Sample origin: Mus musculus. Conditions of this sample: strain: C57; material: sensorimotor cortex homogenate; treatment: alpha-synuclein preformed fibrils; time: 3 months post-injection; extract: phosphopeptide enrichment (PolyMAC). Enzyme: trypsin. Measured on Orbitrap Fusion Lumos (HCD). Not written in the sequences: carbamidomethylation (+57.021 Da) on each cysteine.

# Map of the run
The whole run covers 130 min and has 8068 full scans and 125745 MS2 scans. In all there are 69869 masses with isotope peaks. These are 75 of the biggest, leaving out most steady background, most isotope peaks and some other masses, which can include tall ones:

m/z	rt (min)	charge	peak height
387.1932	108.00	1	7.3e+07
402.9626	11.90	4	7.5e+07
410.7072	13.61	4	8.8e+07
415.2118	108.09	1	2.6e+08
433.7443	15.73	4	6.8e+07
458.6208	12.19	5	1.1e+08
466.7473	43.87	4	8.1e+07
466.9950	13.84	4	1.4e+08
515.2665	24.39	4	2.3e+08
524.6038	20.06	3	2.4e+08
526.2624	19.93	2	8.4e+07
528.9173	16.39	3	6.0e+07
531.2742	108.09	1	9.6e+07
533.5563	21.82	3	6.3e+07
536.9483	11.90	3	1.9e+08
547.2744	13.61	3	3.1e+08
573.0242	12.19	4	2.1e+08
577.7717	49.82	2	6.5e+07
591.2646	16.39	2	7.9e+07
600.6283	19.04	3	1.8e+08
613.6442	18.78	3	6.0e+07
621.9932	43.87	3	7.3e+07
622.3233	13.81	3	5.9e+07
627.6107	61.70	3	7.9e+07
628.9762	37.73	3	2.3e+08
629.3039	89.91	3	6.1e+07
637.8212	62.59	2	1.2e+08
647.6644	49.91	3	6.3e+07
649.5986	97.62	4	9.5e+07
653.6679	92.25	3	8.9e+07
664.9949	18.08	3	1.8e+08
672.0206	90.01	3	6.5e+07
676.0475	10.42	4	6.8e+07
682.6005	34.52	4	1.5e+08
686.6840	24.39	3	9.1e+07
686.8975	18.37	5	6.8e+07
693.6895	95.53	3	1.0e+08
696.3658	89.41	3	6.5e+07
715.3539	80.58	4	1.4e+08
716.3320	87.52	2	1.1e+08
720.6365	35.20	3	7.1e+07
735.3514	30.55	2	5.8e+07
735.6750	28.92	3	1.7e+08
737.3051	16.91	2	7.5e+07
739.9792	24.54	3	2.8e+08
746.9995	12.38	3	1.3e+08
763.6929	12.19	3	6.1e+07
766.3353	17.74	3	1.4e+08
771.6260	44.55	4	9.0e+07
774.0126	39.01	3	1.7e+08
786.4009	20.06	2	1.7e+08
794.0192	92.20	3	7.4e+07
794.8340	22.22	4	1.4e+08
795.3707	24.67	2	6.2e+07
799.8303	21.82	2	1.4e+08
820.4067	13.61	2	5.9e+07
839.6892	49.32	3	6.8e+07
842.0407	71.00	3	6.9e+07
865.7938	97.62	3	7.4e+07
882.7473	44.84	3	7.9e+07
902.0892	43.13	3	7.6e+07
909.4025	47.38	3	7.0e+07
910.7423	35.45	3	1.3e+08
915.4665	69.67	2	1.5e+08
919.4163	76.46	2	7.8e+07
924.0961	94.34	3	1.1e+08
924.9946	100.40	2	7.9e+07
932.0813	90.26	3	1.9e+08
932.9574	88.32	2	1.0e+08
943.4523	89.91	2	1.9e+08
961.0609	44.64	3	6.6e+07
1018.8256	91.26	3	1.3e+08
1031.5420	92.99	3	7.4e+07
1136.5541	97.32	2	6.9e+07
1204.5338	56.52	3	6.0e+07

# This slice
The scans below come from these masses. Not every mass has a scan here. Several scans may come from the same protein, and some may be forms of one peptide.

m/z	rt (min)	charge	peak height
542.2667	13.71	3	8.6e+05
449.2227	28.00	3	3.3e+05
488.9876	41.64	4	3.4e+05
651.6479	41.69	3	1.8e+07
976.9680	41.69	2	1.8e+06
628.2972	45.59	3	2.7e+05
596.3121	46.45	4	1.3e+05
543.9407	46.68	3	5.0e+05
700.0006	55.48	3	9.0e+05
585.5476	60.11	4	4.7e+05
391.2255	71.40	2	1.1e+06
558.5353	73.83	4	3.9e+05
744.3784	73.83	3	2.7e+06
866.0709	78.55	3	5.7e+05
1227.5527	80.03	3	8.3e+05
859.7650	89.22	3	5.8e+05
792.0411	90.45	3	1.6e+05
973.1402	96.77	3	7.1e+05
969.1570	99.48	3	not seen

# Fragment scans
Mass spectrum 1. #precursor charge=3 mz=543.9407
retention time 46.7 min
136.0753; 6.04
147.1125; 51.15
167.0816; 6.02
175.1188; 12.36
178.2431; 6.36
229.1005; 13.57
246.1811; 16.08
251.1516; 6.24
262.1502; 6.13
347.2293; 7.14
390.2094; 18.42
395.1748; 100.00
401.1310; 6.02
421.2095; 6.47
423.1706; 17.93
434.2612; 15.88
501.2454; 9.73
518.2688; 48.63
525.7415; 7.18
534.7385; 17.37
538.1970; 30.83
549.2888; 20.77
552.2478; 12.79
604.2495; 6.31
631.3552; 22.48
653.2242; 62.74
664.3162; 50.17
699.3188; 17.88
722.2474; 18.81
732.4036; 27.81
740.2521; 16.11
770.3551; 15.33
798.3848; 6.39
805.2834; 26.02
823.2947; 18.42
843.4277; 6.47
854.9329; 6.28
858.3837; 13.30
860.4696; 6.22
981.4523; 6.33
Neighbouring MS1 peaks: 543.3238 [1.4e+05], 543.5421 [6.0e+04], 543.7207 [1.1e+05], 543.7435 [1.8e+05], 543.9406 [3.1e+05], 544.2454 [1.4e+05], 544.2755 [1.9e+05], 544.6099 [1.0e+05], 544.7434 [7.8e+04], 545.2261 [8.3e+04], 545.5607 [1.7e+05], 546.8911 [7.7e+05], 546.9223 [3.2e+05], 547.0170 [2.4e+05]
Peaks accounted for: 175.1188 y1; 262.1502 y2; 390.2094 y3; 518.2688 y4; 631.3552 y5; 732.4036 y6; 860.4696 y7; 421.2095 b3; 552.2478 b4; 699.3188 b5; 770.3551 b6; 501.2454 y4-NH3; 843.4277 y7-NH3; 981.4523 b8-H2O; 136.0753 immonium Y
Proposed peptide: KYEMFAQTLQQSR - 99%

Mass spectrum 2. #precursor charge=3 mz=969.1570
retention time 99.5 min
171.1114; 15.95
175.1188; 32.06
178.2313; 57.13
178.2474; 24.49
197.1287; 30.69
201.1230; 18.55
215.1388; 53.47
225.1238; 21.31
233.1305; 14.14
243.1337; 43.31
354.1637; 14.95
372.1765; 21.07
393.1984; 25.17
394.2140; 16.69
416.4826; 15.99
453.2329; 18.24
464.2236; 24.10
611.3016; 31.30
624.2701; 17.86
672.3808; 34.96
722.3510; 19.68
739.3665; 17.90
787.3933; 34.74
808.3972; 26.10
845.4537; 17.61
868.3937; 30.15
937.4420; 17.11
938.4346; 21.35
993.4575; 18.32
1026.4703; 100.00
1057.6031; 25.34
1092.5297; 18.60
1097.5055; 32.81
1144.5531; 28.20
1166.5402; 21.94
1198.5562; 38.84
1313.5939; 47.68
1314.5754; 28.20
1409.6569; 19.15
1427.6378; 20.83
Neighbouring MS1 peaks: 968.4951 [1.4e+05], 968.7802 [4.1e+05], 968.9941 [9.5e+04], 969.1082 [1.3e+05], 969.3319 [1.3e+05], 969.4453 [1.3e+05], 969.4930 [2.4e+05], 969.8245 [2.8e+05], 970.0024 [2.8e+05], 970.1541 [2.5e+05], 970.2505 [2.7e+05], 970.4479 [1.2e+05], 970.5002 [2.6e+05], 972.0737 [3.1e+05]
Peaks accounted for: nothing assigned
Proposed peptide: none found

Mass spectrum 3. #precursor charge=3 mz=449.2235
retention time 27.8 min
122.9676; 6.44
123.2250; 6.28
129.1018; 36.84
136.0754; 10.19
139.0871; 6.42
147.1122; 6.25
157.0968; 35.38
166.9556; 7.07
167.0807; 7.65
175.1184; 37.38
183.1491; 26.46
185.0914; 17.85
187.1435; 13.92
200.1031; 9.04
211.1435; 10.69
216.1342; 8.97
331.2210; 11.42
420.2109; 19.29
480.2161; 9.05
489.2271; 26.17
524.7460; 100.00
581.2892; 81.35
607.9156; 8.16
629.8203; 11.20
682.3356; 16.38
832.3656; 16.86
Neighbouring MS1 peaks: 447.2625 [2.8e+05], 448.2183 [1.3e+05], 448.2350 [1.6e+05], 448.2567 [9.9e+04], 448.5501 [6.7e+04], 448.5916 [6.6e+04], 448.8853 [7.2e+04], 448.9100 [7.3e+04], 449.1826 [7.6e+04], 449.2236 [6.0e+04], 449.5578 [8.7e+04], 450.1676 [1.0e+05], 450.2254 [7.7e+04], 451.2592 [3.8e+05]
Peaks accounted for: 175.1184 y1; 331.2210 y2; 489.2271 y7²⁺; 524.7460 y8²⁺; 581.2892 y9²⁺; 629.8203 y10²⁺; 420.2109 y10³⁺; 185.0914 b2; 832.3656 y6-NH3; 480.2161 y7-H2O²⁺; 167.0807 b2-H2O; 157.0968 a2; 183.1491 int. PL-CO; 200.1031 int. AQ; 211.1435 int. PL
Proposed peptide: SPLAQMEEERR - 99%

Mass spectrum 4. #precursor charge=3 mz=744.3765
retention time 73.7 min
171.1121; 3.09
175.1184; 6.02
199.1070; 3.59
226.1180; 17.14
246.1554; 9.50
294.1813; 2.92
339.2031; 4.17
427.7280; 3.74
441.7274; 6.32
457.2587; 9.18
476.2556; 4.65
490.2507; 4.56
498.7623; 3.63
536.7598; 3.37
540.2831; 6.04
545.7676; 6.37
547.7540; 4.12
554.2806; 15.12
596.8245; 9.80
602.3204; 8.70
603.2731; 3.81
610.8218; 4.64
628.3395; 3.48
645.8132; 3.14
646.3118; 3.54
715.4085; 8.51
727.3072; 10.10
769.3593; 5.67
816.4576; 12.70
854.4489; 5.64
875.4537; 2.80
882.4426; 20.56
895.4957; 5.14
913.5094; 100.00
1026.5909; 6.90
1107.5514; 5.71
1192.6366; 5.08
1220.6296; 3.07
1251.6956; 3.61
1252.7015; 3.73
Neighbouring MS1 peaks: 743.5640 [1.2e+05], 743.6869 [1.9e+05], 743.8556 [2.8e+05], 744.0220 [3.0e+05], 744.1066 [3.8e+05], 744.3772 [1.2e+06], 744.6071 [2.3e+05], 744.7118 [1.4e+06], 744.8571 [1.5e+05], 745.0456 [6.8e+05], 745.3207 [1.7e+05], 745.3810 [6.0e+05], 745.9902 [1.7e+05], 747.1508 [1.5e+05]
Peaks accounted for: 175.1184 y1; 246.1554 y2; 602.3204 y5; 715.4085 y6; 816.4576 y7; 913.5094 y8; 457.2587 y8²⁺; 1026.5909 y9; 1251.6956 y11; 603.2731 b10²⁺; 895.4957 y8-H2O; 769.3593 b7-H3PO4; 882.4426 b8-H3PO4; 441.7274 b8-H3PO4²⁺; 490.2507 b9-H3PO4²⁺; 1107.5514 b10-H3PO4; 554.2806 b10-H3PO4²⁺; 1220.6296 b11-H3PO4; 610.8218 b11-H3PO4²⁺; 171.1121 int. PT-CO; 199.1070 int. PT; 226.1180 int. PQ; 339.2031 int. LPQ; 1252.7015 y11 iso1
Proposed peptide: DGEKRNS(ph)LPQIPTLNLEAR - 99%

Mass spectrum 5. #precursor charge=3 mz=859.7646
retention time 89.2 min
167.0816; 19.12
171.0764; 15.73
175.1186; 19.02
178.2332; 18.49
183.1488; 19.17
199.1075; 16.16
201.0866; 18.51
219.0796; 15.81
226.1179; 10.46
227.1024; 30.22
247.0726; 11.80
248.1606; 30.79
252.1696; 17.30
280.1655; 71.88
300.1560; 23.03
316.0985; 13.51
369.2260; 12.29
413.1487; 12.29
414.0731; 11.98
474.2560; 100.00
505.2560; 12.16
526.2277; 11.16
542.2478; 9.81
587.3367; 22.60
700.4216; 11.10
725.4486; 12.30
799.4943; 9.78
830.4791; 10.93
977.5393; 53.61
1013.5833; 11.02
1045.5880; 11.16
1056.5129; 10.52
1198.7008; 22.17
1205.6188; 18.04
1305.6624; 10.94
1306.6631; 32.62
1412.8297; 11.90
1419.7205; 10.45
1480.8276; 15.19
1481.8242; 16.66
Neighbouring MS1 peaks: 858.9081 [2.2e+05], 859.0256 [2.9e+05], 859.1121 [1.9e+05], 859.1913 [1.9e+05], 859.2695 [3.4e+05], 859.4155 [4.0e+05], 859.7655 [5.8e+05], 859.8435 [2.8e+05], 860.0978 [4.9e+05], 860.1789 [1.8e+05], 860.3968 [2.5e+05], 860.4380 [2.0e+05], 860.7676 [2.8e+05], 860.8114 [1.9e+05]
Peaks accounted for: 248.1606 y2; 474.2560 y4; 587.3367 y5; 700.4216 y6; 799.4943 y7; 1013.5833 y9; 1198.7008 y11; 1412.8297 y13; 977.5393 y18²⁺; 247.0726 b2; 414.0731 b3; 316.0985 b3-H3PO4; 413.1487 b4-H3PO4; 526.2277 b5-H3PO4; 219.0796 a2; 199.1075 int. PE-CO; 227.1024 int. PE; 542.2478 int. PESEV
Proposed peptide: DMS(ph)PLPESEVTLGKDVVILPETK - 99%

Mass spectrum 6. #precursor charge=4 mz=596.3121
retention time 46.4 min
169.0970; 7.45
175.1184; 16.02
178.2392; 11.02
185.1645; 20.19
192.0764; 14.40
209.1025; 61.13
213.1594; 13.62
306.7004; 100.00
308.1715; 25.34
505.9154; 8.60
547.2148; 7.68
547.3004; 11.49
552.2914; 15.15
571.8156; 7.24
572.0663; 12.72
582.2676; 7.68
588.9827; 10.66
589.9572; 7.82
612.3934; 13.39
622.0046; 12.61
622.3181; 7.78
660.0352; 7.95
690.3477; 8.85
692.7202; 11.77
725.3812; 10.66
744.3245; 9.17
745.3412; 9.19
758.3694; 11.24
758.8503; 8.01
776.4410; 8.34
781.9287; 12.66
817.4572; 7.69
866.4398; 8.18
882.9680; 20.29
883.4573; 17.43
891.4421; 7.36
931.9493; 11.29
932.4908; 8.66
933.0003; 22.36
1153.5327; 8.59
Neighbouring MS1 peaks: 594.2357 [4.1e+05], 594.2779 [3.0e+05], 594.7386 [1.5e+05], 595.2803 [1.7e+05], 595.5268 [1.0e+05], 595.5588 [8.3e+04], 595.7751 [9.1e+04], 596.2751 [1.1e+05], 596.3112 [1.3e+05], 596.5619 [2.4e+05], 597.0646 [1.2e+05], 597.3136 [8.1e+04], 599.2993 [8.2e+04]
Peaks accounted for: 175.1184 y1; 612.3934 y5; 306.7004 y5²⁺; 866.4398 y15²⁺; 931.9493 y16²⁺; 725.3812 y19³⁺; 209.1025 b2; 308.1715 b3; 781.9287 y14-H3PO4²⁺; 817.4572 y15-H3PO4²⁺; 882.9680 y16-H3PO4²⁺; 932.4908 y17-H3PO4²⁺; 571.8156 precursor-H3PO4⁴⁺; 169.0970 int. PA; 185.1645 int. VI-CO; 213.1594 int. VI; 572.0663 precursor-H3PO4⁴⁺ iso1
Proposed peptide: AHVIVMAAT(ph)NRPNSIDPALRR - 50% or AHVIVMAATNRPNS(ph)IDPALRR - 40%

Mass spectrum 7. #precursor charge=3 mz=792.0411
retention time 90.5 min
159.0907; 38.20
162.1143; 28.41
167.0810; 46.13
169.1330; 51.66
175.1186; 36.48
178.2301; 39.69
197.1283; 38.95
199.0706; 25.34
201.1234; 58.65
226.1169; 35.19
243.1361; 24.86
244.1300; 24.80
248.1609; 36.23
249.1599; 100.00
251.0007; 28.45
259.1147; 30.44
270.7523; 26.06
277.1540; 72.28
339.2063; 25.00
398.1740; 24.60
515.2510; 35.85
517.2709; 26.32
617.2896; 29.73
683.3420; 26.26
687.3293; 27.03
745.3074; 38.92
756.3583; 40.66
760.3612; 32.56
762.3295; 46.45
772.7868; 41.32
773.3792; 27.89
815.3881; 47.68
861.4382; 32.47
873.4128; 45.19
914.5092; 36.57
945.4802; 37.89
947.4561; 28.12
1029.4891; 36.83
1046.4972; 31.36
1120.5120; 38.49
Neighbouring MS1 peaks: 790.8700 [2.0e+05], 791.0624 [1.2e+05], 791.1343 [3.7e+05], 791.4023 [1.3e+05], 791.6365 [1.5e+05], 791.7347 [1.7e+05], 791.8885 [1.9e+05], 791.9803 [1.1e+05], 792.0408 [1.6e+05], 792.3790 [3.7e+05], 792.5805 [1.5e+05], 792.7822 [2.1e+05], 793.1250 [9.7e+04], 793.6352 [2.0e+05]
Peaks accounted for: nothing assigned
Proposed peptide: none found

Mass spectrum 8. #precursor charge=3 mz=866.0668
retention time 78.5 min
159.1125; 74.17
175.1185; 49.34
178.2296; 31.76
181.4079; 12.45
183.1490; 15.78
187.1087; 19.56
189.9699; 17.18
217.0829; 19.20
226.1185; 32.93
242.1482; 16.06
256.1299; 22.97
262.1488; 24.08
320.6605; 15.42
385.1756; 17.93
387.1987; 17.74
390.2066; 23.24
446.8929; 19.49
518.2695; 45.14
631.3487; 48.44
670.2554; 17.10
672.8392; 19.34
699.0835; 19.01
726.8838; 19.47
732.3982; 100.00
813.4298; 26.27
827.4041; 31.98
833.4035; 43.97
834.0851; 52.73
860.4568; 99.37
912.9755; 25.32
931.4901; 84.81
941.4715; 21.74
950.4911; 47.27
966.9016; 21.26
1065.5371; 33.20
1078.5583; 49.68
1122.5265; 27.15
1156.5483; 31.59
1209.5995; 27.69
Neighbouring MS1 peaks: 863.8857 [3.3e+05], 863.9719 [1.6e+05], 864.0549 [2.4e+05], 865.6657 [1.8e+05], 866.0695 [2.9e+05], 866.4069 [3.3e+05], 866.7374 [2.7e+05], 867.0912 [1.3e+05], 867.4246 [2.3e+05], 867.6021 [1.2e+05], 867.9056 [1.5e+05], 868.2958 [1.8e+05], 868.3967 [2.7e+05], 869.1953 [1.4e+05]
Relative to scan 1, the neutral mass is about 966.38 Da heavier. Recurring here: that scan's y1, y2, y3, y4, y5, y6 and y7.
Peaks accounted for: 175.1185 y1; 262.1488 y2; 390.2066 y3; 518.2695 y4; 631.3487 y5; 732.3982 y6; 860.4568 y7; 931.4901 y8; 1078.5583 y9; 1209.5995 y10; 187.1087 b2; 941.4715 y15-NH3²⁺; 1156.5483 y19-H3PO4²⁺; 256.1299 b3-H3PO4; 159.1125 a2; 833.4035 precursor-H3PO4³⁺; 242.1482 int. LQ
Proposed peptide: SVS(ph)DNDIRKYEMFAQTLQQSR - 90% or S(ph)VSDNDIRKYEMFAQTLQQSR - 5%

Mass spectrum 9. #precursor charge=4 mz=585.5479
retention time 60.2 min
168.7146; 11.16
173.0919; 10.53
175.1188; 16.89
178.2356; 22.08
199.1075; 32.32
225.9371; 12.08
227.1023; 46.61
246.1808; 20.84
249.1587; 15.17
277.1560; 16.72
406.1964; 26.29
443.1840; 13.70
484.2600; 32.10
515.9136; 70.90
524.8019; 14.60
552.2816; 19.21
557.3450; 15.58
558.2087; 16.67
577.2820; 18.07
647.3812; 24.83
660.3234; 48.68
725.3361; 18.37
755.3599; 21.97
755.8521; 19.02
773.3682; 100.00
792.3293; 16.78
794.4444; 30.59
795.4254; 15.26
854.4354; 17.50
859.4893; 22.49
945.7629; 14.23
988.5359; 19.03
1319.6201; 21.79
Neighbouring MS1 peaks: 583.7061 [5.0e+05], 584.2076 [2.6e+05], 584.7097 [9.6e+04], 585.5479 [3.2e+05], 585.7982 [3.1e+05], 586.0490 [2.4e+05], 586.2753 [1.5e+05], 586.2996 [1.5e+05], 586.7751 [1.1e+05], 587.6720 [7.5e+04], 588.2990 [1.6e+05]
Peaks accounted for: 246.1808 y2; 859.4893 y7; 988.5359 y8; 552.2816 y9²⁺; 1319.6201 y11; 660.3234 y11²⁺; 773.3682 y13²⁺; 515.9136 y13³⁺; 647.3812 b5; 794.4444 b6; 199.1075 int. PE-CO; 227.1023 int. PE; 249.1587 int. IY-CO; 277.1560 int. IY; 406.1964 int. IYE
Proposed peptide: IKIYEFPETDDEEENKLVK - 90%

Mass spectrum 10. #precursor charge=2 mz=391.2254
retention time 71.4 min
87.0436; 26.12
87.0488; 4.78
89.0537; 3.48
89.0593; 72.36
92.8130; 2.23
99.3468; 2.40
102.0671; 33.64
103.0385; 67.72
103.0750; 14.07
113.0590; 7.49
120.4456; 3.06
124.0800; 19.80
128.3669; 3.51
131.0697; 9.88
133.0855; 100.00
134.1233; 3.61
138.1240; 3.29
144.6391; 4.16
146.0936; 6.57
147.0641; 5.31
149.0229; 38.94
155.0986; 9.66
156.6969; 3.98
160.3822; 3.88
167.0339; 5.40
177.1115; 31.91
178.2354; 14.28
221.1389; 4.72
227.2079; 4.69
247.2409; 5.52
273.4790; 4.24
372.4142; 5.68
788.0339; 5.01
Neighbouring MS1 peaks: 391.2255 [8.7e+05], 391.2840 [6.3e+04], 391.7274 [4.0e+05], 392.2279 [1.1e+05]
Peaks accounted for: nothing assigned
Proposed peptide: no peptide assigned

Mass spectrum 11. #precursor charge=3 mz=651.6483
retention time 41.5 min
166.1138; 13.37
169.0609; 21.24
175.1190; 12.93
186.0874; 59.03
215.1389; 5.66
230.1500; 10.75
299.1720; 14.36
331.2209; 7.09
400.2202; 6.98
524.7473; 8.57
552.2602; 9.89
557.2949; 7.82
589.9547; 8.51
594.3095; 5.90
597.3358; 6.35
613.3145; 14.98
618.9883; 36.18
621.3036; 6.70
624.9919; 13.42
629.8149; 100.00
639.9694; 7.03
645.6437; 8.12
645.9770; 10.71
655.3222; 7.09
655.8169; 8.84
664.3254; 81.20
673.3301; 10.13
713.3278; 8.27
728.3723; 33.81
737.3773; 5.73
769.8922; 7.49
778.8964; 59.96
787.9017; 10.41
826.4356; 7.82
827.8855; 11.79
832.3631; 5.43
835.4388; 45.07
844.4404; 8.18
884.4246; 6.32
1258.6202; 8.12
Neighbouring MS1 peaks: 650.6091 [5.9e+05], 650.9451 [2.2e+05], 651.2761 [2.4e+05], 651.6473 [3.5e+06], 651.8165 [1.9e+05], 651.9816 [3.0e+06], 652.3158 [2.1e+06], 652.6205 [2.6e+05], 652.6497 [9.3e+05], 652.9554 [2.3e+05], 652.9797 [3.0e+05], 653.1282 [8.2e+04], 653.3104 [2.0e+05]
Against scan 3, the neutral mass is about 607.27 Da heavier. The peaks in common include scan 3's y1, y2, y8²⁺ and y10²⁺.
Peaks accounted for: 175.1190 y1; 331.2209 y2; 166.1138 y2²⁺; 524.7473 y8²⁺; 1258.6202 y10; 629.8149 y10²⁺; 827.8855 y13²⁺; 552.2602 y13³⁺; 884.4246 y14²⁺; 589.9547 y14³⁺; 186.0874 b2; 299.1720 b3; 400.2202 b4; 832.3631 y6-NH3; 621.3036 y10-NH3²⁺; 664.3254 y11-H3PO4²⁺; 728.3723 y12-H3PO4²⁺; 778.8964 y13-H3PO4²⁺; 835.4388 y14-H3PO4²⁺; 169.0609 b2-NH3; 597.3358 b6-H3PO4; 618.9883 precursor-H3PO4³⁺; 645.6437 precursor-H2O³⁺; 645.9770 precursor-NH3³⁺; 215.1389 int. LT; 230.1500 int. TK
Proposed peptide: GQLTKS(ph)PLAQMEEERR - 99%

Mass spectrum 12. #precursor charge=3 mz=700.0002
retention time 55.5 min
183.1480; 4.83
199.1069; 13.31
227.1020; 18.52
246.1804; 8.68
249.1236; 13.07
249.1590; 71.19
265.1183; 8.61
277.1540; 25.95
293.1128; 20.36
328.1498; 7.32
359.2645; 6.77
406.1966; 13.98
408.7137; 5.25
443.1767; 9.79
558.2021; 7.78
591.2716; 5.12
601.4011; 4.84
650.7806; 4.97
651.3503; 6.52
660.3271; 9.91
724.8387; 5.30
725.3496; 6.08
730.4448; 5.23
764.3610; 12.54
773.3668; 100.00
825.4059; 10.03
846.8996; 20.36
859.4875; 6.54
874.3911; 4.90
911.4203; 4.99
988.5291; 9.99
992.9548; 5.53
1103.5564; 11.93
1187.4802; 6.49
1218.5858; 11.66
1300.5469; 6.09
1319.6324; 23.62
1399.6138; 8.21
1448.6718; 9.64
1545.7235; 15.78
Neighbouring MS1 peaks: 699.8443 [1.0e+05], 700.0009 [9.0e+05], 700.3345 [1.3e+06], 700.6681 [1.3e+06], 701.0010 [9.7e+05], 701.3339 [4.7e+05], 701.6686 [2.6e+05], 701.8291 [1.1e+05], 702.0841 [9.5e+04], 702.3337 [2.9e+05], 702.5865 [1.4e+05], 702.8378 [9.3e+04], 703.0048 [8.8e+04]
Compared with scan 9, this peptide measures about 241.18 Da lighter. Recurring here: that scan's y2, y7, y8, y11 and y13²⁺. Moved by the same mass: that scan's b5 to 406.1966 (b3 here).
Peaks accounted for: 246.1804 y2; 359.2645 y3; 601.4011 y5; 730.4448 y6; 859.4875 y7; 988.5291 y8; 1103.5564 y9; 1218.5858 y10; 1319.6324 y11; 1448.6718 y12; 724.8387 y12²⁺; 1545.7235 y13; 773.3668 y13²⁺; 846.8996 y14²⁺; 911.4203 y15²⁺; 992.9548 y16²⁺; 277.1540 b2; 406.1966 b3; 764.3610 y13-H2O²⁺; 249.1590 a2; 199.1069 int. PE-CO; 227.1020 int. PE; 265.1183 int. YE-CO; 293.1128 int. YE; 328.1498 int. PET; 443.1767 int. PETD; 558.2021 int. PETDD
Proposed peptide: IYEFPETDDEEENKLVK - 99%

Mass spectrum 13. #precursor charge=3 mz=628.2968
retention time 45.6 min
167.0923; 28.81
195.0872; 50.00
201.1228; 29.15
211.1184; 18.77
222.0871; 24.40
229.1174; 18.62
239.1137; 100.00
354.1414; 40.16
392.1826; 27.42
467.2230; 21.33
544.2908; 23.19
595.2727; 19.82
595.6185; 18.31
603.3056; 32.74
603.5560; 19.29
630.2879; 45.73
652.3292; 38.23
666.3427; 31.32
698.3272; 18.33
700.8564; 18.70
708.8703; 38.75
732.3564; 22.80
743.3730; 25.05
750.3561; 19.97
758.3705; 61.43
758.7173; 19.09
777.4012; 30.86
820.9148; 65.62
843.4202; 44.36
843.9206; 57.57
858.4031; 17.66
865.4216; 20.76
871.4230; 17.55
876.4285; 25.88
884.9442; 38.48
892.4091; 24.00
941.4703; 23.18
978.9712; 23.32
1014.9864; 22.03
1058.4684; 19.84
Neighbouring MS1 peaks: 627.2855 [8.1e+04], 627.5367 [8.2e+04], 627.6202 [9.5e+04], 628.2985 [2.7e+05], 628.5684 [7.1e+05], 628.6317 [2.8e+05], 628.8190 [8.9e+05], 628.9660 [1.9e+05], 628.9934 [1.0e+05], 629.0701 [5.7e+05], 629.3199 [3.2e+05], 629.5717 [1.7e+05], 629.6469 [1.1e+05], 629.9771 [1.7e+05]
Peaks accounted for: 666.3427 y11²⁺; 892.4091 y15²⁺; 595.2727 y15³⁺; 201.1228 y2-NH3; 700.8564 y12-H3PO4²⁺; 758.3705 y13-H3PO4²⁺; 843.4202 y15-H3PO4²⁺; 843.9206 y15-H3PO4²⁺ iso1
Proposed peptide: VGLDS(ph)PAKVKEDWCAK - 90%
Probably co-isolated: THDLYIQSHISENREEIEAVK (4+, m/z 628.57): 239.1137 b2; 354.1414 b3; 467.2230 b4; 630.2879 b5; 743.3730 b6

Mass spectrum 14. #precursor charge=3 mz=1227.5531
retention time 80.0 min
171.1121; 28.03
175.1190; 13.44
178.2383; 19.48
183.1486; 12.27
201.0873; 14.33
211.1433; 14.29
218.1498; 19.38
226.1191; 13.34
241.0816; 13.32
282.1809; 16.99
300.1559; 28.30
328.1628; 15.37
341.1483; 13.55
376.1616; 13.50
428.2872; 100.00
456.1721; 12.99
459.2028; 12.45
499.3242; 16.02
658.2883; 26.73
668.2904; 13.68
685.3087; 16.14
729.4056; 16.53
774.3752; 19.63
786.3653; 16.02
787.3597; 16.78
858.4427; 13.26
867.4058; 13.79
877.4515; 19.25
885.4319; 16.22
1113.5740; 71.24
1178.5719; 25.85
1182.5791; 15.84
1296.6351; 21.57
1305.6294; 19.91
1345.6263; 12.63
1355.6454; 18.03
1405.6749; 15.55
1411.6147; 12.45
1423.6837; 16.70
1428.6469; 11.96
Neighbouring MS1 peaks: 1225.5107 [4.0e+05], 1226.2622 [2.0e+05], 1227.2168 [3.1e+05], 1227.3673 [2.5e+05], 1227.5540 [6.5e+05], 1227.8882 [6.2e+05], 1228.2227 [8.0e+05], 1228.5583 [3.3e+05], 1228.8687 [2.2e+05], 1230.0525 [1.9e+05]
Peaks accounted for: 218.1498 y2; 428.2872 y4; 499.3242 y5; 729.4056 y7; 858.4427 y8; 1113.5740 y11; 1411.6147 y13; 171.1121 b2; 300.1559 b3; 774.3752 b7; 1182.5791 y12-H3PO4; 1428.6469 y14-H3PO4; 658.2883 b6-NH3; 183.1486 int. PL-CO; 201.0873 int. AE; 211.1433 int. PL; 282.1809 int. APL; 328.1628 int. NNV; 376.1616 int. FNN
Proposed peptide: VAEFNNVT(ph)PLSEEEVTSVKDMS(ph)PSAETEAPLAK with an M+1 precursor - 45% or VAEFNNVTPLSEEEVTS(ph)VKDMS(ph)PSAETEAPLAK with an M+1 precursor - 20% or VAEFNNVTPLS(ph)EEEVTSVKDMS(ph)PSAETEAPLAK with an M+1 precursor - 15% or VAEFNNVTPLSEEEVT(ph)SVKDMS(ph)PSAETEAPLAK with an M+1 precursor - 10%

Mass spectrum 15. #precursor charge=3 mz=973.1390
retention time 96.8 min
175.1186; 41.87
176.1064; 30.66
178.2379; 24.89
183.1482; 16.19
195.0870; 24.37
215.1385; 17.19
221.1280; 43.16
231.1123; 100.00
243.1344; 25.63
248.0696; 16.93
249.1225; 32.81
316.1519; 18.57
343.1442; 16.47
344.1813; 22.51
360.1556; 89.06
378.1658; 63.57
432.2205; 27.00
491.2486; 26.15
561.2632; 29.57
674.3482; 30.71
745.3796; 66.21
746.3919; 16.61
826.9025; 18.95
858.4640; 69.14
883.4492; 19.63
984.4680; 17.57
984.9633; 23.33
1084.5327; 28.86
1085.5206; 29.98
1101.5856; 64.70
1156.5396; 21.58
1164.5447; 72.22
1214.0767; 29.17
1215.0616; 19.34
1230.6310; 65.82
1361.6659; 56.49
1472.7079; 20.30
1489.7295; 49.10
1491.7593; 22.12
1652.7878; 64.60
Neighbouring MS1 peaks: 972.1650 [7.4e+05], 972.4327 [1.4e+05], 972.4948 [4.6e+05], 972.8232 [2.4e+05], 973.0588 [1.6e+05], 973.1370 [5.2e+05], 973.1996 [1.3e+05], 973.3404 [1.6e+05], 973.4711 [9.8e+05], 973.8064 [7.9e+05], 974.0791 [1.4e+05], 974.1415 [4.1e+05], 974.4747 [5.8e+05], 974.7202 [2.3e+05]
Peaks accounted for: 175.1186 y1; 432.2205 y3; 561.2632 y4; 674.3482 y5; 745.3796 y6; 858.4640 y7; 1101.5856 y9; 1230.6310 y10; 1361.6659 y11; 1489.7295 y12; 1652.7878 y13; 826.9025 y13²⁺; 883.4492 y14²⁺; 984.4680 y16²⁺; 1084.5327 y18²⁺; 1164.5447 y19²⁺; 1214.0767 y20²⁺; 249.1225 b2; 378.1658 b3; 491.2486 b4; 1472.7079 y12-NH3; 231.1123 b2-H2O; 360.1556 b3-H2O; 221.1280 a2; 215.1385 int. EL-CO; 243.1344 int. EL; 248.0696 int. CS; 316.1519 int. LSD; 344.1813 int. TEL; 984.9633 y16²⁺ iso1
Proposed peptide: FTELVCSLSDIYQMEKDIAIEQER - 99%

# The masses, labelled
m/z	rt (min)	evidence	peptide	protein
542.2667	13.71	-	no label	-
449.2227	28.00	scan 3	SPLAQMEEERR	Septin7
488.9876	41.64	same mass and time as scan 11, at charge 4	GQLTKS(ph)PLAQMEEERR	Septin7
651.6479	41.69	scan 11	GQLTKS(ph)PLAQMEEERR	Septin7
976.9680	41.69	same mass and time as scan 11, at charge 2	GQLTKS(ph)PLAQMEEERR	Septin7
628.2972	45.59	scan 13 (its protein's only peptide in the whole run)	VGLDS(ph)PAKVKEDWCAK	Zdhhc23 (rests on one peptide)
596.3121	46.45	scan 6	AHVIVMAAT(ph)NRPNSIDPALRR (site uncertain)	Vcp
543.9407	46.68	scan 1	KYEMFAQTLQQSR	Vcp
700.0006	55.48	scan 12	IYEFPETDDEEENKLVK	Septin7
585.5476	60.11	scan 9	IKIYEFPETDDEEENKLVK	Septin7
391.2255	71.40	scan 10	no label	-
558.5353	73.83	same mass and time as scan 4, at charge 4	DGEKRNS(ph)LPQIPTLNLEAR	Ptk2b
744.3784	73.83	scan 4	DGEKRNS(ph)LPQIPTLNLEAR	Ptk2b
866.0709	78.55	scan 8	SVS(ph)DNDIRKYEMFAQTLQQSR (site uncertain)	Vcp
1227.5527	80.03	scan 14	VAEFNNVT(ph)PLSEEEVTSVKDMS(ph)PSAETEAPLAK with an M+1 precursor (site uncertain)	Map4
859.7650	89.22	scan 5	DMS(ph)PLPESEVTLGKDVVILPETK	Map4
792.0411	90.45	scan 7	no label	-
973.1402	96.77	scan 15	FTELVCSLSDIYQMEKDIAIEQER	Ptk2b
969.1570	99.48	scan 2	no label	-

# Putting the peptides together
- Scans 1, 6 and 8: 3 peptides of Transitional endoplasmic reticulum ATPase (Vcp, Q01853). These scans cover residues 339-359 and 746-766 of its 806 residues.
- Scans 3, 9, 11 and 12: 4 peptides of Septin-7 (Septin7, O55131). These scans cover residues 219-237 and 328-343 of its 436 residues.
- Scans 4 and 15: 2 peptides of Protein-tyrosine kinase 2-beta (Ptk2b, Q9QVP9). These scans cover residues 369-387 and 672-695 of its 1009 residues.
- Scans 5 and 14: 2 peptides of Microtubule-associated protein 4 (Map4, P27546). These scans cover residues 473-528 of its 1125 residues.